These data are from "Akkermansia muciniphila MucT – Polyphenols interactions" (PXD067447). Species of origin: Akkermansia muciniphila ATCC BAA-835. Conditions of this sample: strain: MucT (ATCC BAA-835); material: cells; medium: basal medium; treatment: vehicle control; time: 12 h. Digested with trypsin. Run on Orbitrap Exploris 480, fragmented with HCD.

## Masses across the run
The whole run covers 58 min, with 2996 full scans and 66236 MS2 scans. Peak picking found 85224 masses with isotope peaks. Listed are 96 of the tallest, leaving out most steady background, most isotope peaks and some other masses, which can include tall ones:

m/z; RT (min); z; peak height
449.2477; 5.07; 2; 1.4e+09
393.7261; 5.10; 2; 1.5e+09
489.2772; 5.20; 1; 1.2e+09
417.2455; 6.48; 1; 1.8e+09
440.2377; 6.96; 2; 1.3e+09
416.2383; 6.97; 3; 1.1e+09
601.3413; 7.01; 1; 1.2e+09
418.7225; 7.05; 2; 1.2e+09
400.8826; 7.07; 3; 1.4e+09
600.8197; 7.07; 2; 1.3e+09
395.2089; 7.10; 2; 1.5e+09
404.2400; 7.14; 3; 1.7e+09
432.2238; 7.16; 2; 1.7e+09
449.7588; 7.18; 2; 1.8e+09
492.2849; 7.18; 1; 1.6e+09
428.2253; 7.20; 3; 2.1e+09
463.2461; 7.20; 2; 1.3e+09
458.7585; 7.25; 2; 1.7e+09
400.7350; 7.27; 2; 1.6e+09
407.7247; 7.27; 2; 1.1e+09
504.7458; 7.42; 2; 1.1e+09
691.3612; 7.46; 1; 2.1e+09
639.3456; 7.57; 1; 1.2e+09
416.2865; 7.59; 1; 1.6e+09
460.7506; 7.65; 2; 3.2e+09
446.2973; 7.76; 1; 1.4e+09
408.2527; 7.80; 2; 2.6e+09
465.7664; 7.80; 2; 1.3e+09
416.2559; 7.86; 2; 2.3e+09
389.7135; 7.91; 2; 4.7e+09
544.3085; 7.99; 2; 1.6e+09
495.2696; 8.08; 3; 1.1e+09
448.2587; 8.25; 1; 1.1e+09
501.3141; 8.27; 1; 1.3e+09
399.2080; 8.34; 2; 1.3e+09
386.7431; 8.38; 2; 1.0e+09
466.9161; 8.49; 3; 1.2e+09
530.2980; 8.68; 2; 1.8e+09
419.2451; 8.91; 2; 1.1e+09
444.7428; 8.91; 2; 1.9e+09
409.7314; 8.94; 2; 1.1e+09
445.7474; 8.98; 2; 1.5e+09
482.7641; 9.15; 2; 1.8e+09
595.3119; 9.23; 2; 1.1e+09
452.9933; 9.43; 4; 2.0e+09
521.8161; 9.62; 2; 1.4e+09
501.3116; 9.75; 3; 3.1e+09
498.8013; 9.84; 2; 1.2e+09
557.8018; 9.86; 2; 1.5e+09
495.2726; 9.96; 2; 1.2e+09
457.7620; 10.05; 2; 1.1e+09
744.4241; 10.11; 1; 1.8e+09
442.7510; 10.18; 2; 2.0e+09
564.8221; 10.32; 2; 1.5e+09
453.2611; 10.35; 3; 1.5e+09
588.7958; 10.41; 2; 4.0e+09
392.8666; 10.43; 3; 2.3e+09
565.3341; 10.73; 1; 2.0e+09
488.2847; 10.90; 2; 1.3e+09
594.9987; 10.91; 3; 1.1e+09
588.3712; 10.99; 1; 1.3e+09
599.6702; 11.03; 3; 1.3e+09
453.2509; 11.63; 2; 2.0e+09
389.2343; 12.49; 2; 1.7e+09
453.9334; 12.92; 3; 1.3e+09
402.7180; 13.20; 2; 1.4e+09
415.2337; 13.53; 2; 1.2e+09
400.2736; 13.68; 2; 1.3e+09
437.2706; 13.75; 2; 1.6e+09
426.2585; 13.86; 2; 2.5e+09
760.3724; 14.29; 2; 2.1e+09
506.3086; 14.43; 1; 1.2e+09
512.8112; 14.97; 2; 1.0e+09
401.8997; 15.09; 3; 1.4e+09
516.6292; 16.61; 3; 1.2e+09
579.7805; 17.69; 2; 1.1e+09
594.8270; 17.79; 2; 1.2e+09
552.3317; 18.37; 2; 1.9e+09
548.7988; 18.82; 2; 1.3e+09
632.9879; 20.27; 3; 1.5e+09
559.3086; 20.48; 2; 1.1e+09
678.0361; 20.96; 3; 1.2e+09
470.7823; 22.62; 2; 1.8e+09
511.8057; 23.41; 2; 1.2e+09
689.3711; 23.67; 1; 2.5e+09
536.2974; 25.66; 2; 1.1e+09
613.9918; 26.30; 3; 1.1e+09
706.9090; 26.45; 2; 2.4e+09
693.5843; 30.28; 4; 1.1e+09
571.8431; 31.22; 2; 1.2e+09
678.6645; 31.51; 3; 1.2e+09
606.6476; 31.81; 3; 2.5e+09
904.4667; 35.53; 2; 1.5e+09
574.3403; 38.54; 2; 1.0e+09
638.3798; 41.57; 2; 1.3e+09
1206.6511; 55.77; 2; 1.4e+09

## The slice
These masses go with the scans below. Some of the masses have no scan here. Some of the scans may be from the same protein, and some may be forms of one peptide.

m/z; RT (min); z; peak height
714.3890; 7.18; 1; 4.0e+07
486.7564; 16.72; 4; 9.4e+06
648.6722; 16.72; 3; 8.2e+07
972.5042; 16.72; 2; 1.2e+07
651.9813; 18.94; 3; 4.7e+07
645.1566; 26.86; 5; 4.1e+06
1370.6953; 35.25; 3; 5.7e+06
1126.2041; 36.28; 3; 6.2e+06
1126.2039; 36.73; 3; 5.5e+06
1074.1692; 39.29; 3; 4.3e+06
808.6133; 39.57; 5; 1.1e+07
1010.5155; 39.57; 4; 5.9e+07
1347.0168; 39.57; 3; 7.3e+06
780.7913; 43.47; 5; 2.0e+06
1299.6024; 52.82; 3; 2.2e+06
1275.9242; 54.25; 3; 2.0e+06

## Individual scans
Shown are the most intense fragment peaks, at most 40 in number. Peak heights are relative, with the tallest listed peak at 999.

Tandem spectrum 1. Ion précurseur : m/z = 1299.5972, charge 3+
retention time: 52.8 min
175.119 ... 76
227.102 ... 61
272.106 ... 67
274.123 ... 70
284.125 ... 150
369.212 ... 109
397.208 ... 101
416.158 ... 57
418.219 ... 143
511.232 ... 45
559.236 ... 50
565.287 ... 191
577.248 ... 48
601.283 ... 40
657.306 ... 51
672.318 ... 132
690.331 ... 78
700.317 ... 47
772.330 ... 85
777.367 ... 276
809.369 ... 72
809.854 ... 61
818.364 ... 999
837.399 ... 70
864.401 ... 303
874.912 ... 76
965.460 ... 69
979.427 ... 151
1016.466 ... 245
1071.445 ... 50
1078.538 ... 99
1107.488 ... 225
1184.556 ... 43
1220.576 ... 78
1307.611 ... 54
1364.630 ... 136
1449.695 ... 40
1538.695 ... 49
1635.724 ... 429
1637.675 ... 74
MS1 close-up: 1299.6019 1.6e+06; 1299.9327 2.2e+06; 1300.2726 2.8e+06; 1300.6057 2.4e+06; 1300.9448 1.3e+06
Annotation:
y1	175.119
y3	418.219
y4	565.287
y6	777.367
y7	864.401
y8	979.427
y9	1107.488
y10	1220.576
y11	1307.611
y12	1364.630
y14	1635.724
y14^2+	818.364
y15^2+	874.912
y18^2+	1016.466
b3	274.123
b6	577.248
b7	690.331
b8	837.399
b9	965.460
b10	1078.538
b13	1449.695
y14-H2O^2+	809.369
y14-NH3^2+	809.854
b6-H2O	559.236
b7-H2O	672.318
int PE	227.102
int PC[Propionamide]	272.106
int PEG	284.125
int PEGL	397.208
int PC[Propionamide]GS	416.158
int PC[Propionamide]GSIQ	657.306
Sequence: AMAMATLFQLQDQLSDTPEGLPC[Propionamide]GSIQDSPDFGWR
Confidence: moderate
Lower-ranked matches: none found
Protein: beta-N-acetylhexosaminidase (Amuc_1032, B2UQX3), if the peptide is right

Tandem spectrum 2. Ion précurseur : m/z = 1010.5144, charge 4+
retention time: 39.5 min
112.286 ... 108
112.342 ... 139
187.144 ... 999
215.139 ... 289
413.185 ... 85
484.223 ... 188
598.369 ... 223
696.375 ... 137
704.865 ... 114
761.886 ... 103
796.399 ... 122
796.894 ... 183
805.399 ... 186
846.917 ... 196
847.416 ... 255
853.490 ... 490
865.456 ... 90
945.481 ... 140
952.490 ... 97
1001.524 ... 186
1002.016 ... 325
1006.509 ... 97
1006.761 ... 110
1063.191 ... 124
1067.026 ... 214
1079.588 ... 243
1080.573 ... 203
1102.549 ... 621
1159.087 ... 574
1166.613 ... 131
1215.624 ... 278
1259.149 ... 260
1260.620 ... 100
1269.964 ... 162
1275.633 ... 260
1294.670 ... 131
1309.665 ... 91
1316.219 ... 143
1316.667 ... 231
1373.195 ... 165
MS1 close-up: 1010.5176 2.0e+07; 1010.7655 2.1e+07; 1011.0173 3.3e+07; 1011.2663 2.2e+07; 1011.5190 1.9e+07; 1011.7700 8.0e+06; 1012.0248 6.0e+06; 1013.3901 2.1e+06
Annotation:
y3	413.185
y4	484.223
y6	696.375
y11	1309.665
y16^2+	945.481
y18^2+	1067.026
y19^2+	1102.549
y20^2+	1159.087
y21^2+	1215.624
y22^2+	1259.149
y24^2+	1373.195
y35^3+	1275.633
b2	215.139
b6	598.369
b9	853.490
b11	1079.588
b12	1166.613
b13	1294.670
b14^2+	704.865
b15^2+	761.886
b16^2+	805.399
b16-H2O^2+	796.399
b16-NH3^2+	796.894
b20-H2O^2+	1002.016
a2	187.144
Sequence: TIGAVRPSAPESQNNSLLANEGMYTKKELQDLVAYCK
Confidence: strong
Lower-ranked matches: none found
Protein: beta-N-acetylhexosaminidase (Amuc_1032, B2UQX3)

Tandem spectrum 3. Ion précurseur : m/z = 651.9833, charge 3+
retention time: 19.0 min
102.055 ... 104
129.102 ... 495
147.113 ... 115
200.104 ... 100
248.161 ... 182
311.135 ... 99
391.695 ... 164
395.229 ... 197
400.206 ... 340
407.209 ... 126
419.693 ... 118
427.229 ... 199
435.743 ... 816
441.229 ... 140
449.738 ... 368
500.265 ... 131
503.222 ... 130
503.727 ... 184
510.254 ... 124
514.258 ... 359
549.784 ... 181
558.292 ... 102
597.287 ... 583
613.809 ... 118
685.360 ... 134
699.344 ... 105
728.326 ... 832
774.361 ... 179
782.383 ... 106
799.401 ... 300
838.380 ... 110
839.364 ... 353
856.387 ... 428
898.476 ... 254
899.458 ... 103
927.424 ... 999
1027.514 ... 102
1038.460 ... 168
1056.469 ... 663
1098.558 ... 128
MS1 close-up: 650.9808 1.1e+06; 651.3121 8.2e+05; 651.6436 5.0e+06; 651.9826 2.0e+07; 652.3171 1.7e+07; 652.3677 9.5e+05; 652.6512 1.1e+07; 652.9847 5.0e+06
Annotation:
y1	147.113
y2	248.161
y3	395.229
y4	510.254
y5	597.287
y6	728.326
y7	856.387
y8	927.424
y9	1056.469
b7	685.360
b8	799.401
b8^2+	400.206
b9	898.476
b9^2+	449.738
b10	1027.514
b10^2+	514.258
b11	1098.558
b11^2+	549.784
b12^2+	613.809
y1-H2O	129.102
y7-H2O	838.380
y7-NH3	839.364
y7-H2O^2+	419.693
y9-H2O	1038.460
b8-NH3	782.383
b8-NH3^2+	391.695
b9-NH3^2+	441.229
int AQ	200.104
immonium E	102.055
Sequence: AKKGQGDNVEAQMSDFTK
Confidence: very strong
Lower-ranked matches: none found
Protein: beta-N-acetylhexosaminidase (Amuc_1032, B2UQX3)

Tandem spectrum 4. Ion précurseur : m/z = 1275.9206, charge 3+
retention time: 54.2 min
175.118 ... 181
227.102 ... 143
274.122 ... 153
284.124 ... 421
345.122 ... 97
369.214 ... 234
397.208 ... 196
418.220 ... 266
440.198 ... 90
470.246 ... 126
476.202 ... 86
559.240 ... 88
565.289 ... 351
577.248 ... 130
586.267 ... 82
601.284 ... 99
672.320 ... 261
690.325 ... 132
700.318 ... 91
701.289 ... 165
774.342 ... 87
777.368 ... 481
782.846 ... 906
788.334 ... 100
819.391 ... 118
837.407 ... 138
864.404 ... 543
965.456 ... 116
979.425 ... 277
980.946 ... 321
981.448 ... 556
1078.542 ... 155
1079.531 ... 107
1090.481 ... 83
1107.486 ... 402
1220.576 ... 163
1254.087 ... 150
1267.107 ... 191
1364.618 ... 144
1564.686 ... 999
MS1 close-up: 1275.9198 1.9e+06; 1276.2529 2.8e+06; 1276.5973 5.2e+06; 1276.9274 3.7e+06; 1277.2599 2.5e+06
Annotation:
y1	175.118
y3	418.220
y4	565.289
y6	777.368
y7	864.404
y8	979.425
y9	1107.486
y10	1220.576
y12	1364.618
y14	1564.686
y14^2+	782.846
y18^2+	980.946
b3	274.122
b5	476.202
b6	577.248
b7	690.325
b8	837.407
b9	965.456
b10	1078.542
b6-H2O	559.240
b7-H2O	672.320
b8-H2O	819.391
int PE	227.102
int PEG	284.124
int PCGS	345.122
int PEGL	397.208
int PCGSIQ	586.267
y18^2+ M+1	981.448
Sequence: AMAMATLFQLQDQLSDTPEGLPCGSIQDSPDFGWR
Confidence: very strong
Lower-ranked matches: none found
Protein: beta-N-acetylhexosaminidase (Amuc_1032, B2UQX3)

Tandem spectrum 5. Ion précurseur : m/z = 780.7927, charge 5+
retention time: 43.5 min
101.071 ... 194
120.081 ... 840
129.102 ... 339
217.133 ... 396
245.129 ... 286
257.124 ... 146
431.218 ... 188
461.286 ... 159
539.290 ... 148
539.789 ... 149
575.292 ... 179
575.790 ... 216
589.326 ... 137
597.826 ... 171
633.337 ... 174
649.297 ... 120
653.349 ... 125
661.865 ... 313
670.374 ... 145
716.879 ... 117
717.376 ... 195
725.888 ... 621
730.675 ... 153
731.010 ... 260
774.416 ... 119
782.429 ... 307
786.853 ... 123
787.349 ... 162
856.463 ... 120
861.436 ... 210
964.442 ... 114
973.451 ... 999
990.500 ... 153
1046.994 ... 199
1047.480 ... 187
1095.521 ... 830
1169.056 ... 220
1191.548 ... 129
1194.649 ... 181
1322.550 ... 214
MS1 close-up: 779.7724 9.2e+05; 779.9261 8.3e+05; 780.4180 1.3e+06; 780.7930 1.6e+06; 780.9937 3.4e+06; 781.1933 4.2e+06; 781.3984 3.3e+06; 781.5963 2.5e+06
Annotation:
y3	461.286
y5	633.337
y7	861.436
y7^2+	431.218
y8	964.442
y12	1322.550
y14^2+	786.853
y17^2+	973.451
y17^3+	649.297
y18^2+	1046.994
y19^2+	1095.521
y19^3+	730.675
y20^2+	1169.056
b10	1194.649
b10^2+	597.826
b11^2+	661.865
b12^2+	725.888
b13^2+	782.429
y1-H2O	129.102
b9-H2O^2+	539.290
b9-NH3^2+	539.789
b10-NH3^2+	589.326
b11-NH3^2+	653.349
b12-H2O^2+	716.879
b12-NH3^2+	717.376
int FP-CO	217.133
int FP	245.129
int QQ	257.124
immonium Q	101.071
immonium F	120.081
y19^3+ M+1	731.010
y14^2+ M+1	787.349
Sequence: KFLKDTFNTVQQIFPFPYIHIGGDECPMGDWKK
Confidence: strong
Lower-ranked matches: none found
Protein: beta-N-acetylhexosaminidase (Amuc_1032, B2UQX3)

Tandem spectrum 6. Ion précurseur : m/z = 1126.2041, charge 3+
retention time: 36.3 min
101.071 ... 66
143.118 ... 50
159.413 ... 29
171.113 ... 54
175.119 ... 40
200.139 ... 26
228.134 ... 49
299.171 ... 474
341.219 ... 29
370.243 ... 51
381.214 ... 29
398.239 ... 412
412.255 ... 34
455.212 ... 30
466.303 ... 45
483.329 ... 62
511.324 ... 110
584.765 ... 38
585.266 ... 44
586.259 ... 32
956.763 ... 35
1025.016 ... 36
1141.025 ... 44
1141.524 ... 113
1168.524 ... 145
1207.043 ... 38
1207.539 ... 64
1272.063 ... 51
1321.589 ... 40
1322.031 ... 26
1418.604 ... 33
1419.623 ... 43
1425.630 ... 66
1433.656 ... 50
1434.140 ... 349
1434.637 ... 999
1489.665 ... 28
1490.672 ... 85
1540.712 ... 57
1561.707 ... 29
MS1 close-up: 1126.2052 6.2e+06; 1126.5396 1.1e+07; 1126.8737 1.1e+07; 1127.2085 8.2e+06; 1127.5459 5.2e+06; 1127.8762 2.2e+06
Annotation:
y1	175.119
y9	1168.524
y9^2+	584.765
y12	1489.665
y20^2+	1141.025
y25^2+	1433.656
b2	171.113
b3	299.171
b4	398.239
b5	511.324
b4-NH3	381.214
a2	143.118
a4	370.243
a5	483.329
int IQV	341.219
int PEVE	455.212
immonium Q	101.071
y9^2+ M+1	585.266
y20^2+ M+1	1141.524
Sequence: GIQVLPEVEMPGHNMALAASYPEFC[Propionamide]CNTKR
Confidence: very weak
Lower-ranked matches: none found
Protein: beta-N-acetylhexosaminidase (Amuc_1032, B2UQX3), if the peptide is right

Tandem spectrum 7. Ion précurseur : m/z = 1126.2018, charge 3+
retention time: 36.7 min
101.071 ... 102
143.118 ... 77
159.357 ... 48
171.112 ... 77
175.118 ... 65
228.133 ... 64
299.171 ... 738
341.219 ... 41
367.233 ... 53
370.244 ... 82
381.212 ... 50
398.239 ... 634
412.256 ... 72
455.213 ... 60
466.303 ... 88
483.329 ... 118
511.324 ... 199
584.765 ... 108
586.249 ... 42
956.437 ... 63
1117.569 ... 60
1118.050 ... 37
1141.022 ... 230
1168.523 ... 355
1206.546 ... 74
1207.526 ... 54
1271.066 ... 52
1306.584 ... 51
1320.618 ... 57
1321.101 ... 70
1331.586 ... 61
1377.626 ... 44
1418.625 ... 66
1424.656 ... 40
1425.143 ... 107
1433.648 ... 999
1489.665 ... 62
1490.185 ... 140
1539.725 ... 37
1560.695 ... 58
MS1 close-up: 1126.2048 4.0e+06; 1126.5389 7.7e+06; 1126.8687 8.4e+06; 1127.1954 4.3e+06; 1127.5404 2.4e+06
Annotation:
y1	175.118
y9	1168.523
y9^2+	584.765
y10	1331.586
y11	1418.625
y12	1489.665
y13	1560.695
y20^2+	1141.022
y21^2+	1206.546
y22^2+	1271.066
y23^2+	1320.618
y25^2+	1433.648
y26^2+	1490.185
y27^2+	1539.725
b2	171.112
b3	299.171
b4	398.239
b5	511.324
y25-H2O^2+	1424.656
y25-NH3^2+	1425.143
b4-NH3	381.212
a2	143.118
a4	370.244
a5	483.329
int QV	228.133
int IQV	341.219
int PEVE	455.213
immonium Q	101.071
Sequence: GIQVLPEVEMPGHNMALAASYPEFCC[Propionamide]NTKR
Confidence: very weak
Lower-ranked matches: none found
Protein: beta-N-acetylhexosaminidase (Amuc_1032, B2UQX3), if the peptide is right

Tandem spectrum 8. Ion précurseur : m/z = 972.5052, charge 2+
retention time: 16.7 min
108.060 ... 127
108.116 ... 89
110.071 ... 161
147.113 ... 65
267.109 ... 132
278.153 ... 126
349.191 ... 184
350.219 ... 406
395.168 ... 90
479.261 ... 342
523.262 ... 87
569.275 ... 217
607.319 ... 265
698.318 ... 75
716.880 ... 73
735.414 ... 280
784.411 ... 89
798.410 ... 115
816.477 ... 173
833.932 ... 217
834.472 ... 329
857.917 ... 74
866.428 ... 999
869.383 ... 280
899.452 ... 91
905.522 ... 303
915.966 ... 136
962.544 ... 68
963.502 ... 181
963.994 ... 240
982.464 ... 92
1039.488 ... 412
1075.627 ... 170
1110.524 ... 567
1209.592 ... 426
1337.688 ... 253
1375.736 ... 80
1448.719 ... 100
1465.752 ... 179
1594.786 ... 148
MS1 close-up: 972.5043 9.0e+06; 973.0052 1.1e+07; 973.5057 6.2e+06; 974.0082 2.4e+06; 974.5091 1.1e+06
Annotation:
y1	147.113
y2	278.153
y3	349.191
y5	569.275
y6	698.318
y8	869.383
y9	982.464
y10	1039.488
y11	1110.524
y12	1209.592
y13	1337.688
y14	1465.752
y15	1594.786
y16^2+	866.428
y17^2+	915.966
b3	350.219
b4	479.261
b5	607.319
b6	735.414
b8	905.522
b9	962.544
b10	1075.627
b13	1375.736
b14^2+	716.880
b15^2+	798.410
b16^2+	833.932
b17^2+	899.452
y14-NH3	1448.719
y16-NH3^2+	857.917
b7-H2O	816.477
precursor-H2O^2+	963.502
precursor-NH3^2+	963.994
int HE	267.109
int HEQ	395.168
int HEQK	523.262
immonium H	110.071
Sequence: IVHEQKVAGLGNEGYAMK
Confidence: very strong
Lower-ranked matches: none found
Protein: beta-N-acetylhexosaminidase (Amuc_1032, B2UQX3)

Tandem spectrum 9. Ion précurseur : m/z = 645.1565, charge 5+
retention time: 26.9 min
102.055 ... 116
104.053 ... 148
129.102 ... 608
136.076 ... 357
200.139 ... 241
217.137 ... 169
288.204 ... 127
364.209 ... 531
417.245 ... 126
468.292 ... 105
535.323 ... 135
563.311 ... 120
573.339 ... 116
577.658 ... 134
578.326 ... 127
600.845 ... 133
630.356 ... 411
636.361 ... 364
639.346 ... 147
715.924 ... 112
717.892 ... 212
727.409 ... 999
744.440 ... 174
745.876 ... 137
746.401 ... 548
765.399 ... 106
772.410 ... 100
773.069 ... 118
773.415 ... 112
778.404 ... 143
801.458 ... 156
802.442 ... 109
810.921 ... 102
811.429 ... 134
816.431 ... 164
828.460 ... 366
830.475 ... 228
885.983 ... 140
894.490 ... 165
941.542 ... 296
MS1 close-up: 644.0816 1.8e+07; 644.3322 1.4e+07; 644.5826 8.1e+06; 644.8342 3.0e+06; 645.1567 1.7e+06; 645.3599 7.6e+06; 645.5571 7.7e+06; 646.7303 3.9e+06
Annotation:
y2	288.204
y3	417.245
y5	573.339
y6	630.356
y7	727.409
y7^2+	364.209
y8	828.460
y9	941.542
y10^2+	535.323
y11^2+	600.845
y12^2+	636.361
y13^2+	717.892
y14^2+	746.401
y15^2+	810.921
b13^2+	715.924
b14^2+	744.440
b15^2+	801.458
b16^3+	577.658
b17^2+	894.490
y8-NH3	811.429
b17-NH3^2+	885.983
a2	200.139
immonium E	102.055
immonium M	104.053
immonium Y	136.076
Sequence: NLKIVHEQKVAGLGNEGYAMKLTPGGVELR
Confidence: very strong
Lower-ranked matches: none found
Protein: beta-N-acetylhexosaminidase (Amuc_1032, B2UQX3)

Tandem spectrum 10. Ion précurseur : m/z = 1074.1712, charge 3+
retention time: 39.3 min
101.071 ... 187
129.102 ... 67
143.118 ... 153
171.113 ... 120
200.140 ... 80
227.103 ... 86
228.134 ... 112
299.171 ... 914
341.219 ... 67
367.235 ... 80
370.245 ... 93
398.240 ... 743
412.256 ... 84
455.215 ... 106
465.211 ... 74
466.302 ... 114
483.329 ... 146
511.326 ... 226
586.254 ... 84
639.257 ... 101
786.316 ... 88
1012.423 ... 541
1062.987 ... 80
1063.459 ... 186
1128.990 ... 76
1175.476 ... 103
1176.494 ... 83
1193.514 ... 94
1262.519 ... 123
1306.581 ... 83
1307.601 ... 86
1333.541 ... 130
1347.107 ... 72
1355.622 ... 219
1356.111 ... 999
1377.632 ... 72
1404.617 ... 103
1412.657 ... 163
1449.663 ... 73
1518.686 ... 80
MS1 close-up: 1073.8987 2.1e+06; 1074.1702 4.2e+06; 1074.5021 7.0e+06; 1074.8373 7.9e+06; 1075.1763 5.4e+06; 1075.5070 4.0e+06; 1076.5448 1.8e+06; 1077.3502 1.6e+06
Annotation:
y4	465.211
y5	639.257
y6	786.316
y8	1012.423
y9	1175.476
y10	1262.519
y11	1333.541
y12	1404.617
y19^2+	1062.987
b2	171.113
b3	299.171
b4	398.240
b5	511.326
y1-H2O	129.102
a2	143.118
a4	370.245
a5	483.329
int QV-CO	200.140
int PE	227.103
int QV	228.134
int IQV	341.219
int PEVE	455.215
int PEVEM	586.254
immonium Q	101.071
Sequence: GIQVLPEVEMPGHNMALAASYPEFC[Propionamide]CNTK
Confidence: weak
Lower-ranked matches: none found
Protein: beta-N-acetylhexosaminidase (Amuc_1032, B2UQX3), if the peptide is right

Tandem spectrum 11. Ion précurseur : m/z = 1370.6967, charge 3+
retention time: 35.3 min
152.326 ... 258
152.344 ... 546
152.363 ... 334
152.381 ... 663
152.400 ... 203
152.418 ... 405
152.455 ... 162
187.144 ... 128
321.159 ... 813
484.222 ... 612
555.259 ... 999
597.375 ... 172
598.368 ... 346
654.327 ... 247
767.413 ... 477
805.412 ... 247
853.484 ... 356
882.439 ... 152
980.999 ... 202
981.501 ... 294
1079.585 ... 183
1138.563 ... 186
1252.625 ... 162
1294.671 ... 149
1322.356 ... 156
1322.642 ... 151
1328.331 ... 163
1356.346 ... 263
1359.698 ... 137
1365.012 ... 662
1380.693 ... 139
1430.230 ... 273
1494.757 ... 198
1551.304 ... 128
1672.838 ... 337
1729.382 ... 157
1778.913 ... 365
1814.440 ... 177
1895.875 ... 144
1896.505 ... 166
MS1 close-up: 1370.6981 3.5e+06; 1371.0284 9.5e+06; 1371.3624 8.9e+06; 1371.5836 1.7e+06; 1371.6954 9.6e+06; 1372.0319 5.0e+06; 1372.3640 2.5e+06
Annotation:
y2	321.159
y3	484.222
y4	555.259
y5	654.327
y6	767.413
y7	882.439
y10	1252.625
y16^2+	980.999
b6	598.368
b9	853.484
b11	1079.585
b13	1294.671
a2	187.144
precursor-NH3^3+	1365.012
y16^2+ M+1	981.501
Sequence: TIGAVRPSAPESQNNSLLANEGMYTKKELQDLVAYC[Propionamide]K
Confidence: weak
Lower-ranked matches: none found
Protein: beta-N-acetylhexosaminidase (Amuc_1032, B2UQX3), if the peptide is right

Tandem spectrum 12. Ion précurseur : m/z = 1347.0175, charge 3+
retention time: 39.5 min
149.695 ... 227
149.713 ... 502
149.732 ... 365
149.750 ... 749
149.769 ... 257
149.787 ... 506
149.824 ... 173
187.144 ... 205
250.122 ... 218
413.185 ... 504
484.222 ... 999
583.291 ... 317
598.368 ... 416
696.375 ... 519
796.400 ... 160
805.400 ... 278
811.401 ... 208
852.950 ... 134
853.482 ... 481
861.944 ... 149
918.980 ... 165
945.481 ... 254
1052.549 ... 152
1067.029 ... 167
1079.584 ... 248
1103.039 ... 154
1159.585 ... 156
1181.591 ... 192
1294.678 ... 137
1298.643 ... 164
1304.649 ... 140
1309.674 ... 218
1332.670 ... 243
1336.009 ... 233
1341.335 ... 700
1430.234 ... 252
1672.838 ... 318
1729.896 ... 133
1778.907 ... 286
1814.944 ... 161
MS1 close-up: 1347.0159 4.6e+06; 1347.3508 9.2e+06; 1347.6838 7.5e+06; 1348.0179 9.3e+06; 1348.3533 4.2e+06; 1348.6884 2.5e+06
The same neutral mass as scan 2, in a different charge state and at about the same time. The peaks in common include that scan's b13, b16^2+, y3, y4, y6, y11, y16^2+ and y18^2+.
Annotation:
y2	250.122
y3	413.185
y4	484.222
y5	583.291
y6	696.375
y7	811.401
y9	1052.549
y10	1181.591
y11	1309.674
y16^2+	945.481
y18^2+	1067.029
b6	598.368
b9	853.482
b11	1079.584
b13	1294.678
b16^2+	805.400
b17^2+	861.944
b16-H2O^2+	796.400
a2	187.144
precursor-NH3^3+	1341.335
Sequence: TIGAVRPSAPESQNNSLLANEGMYTKKELQDLVAYCK
Confidence: very strong
Lower-ranked matches: none found
Protein: beta-N-acetylhexosaminidase (Amuc_1032, B2UQX3)

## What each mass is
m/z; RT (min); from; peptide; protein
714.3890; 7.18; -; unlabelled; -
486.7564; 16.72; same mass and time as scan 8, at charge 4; IVHEQKVAGLGNEGYAMK; beta-N-acetylhexosaminidase (B2UQX3)
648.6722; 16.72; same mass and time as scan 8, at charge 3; IVHEQKVAGLGNEGYAMK; beta-N-acetylhexosaminidase (B2UQX3)
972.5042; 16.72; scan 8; IVHEQKVAGLGNEGYAMK; beta-N-acetylhexosaminidase (B2UQX3)
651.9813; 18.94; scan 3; AKKGQGDNVEAQMSDFTK; beta-N-acetylhexosaminidase (B2UQX3)
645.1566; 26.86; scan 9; NLKIVHEQKVAGLGNEGYAMKLTPGGVELR; beta-N-acetylhexosaminidase (B2UQX3)
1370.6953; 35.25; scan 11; TIGAVRPSAPESQNNSLLANEGMYTKKELQDLVAYC[Propionamide]K (only a guess); beta-N-acetylhexosaminidase (B2UQX3), if the peptide is right
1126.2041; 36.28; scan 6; GIQVLPEVEMPGHNMALAASYPEFC[Propionamide]CNTKR (only a guess); beta-N-acetylhexosaminidase (B2UQX3), if the peptide is right
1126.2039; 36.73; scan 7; GIQVLPEVEMPGHNMALAASYPEFCC[Propionamide]NTKR (only a guess); beta-N-acetylhexosaminidase (B2UQX3), if the peptide is right
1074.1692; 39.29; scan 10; GIQVLPEVEMPGHNMALAASYPEFC[Propionamide]CNTK (only a guess); beta-N-acetylhexosaminidase (B2UQX3), if the peptide is right
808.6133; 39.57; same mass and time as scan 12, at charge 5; TIGAVRPSAPESQNNSLLANEGMYTKKELQDLVAYCK; beta-N-acetylhexosaminidase (B2UQX3)
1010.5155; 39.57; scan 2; TIGAVRPSAPESQNNSLLANEGMYTKKELQDLVAYCK; beta-N-acetylhexosaminidase (B2UQX3)
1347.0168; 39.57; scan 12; TIGAVRPSAPESQNNSLLANEGMYTKKELQDLVAYCK; beta-N-acetylhexosaminidase (B2UQX3)
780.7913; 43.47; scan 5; KFLKDTFNTVQQIFPFPYIHIGGDECPMGDWKK; beta-N-acetylhexosaminidase (B2UQX3)
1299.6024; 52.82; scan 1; AMAMATLFQLQDQLSDTPEGLPC[Propionamide]GSIQDSPDFGWR (uncertain); beta-N-acetylhexosaminidase (B2UQX3), if the peptide is right
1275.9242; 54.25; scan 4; AMAMATLFQLQDQLSDTPEGLPCGSIQDSPDFGWR; beta-N-acetylhexosaminidase (B2UQX3)

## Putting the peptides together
- Scans 2, 3, 4, 5, 8, 9 and 12: 6 peptides of beta-N-acetylhexosaminidase (Amuc_1032, B2UQX3). These scans cover residues 40-69, 77-111, 164-200, 255-287 and 296-313 of its 518 residues. Scans 1, 6, 7, 10 and 11 may belong here too.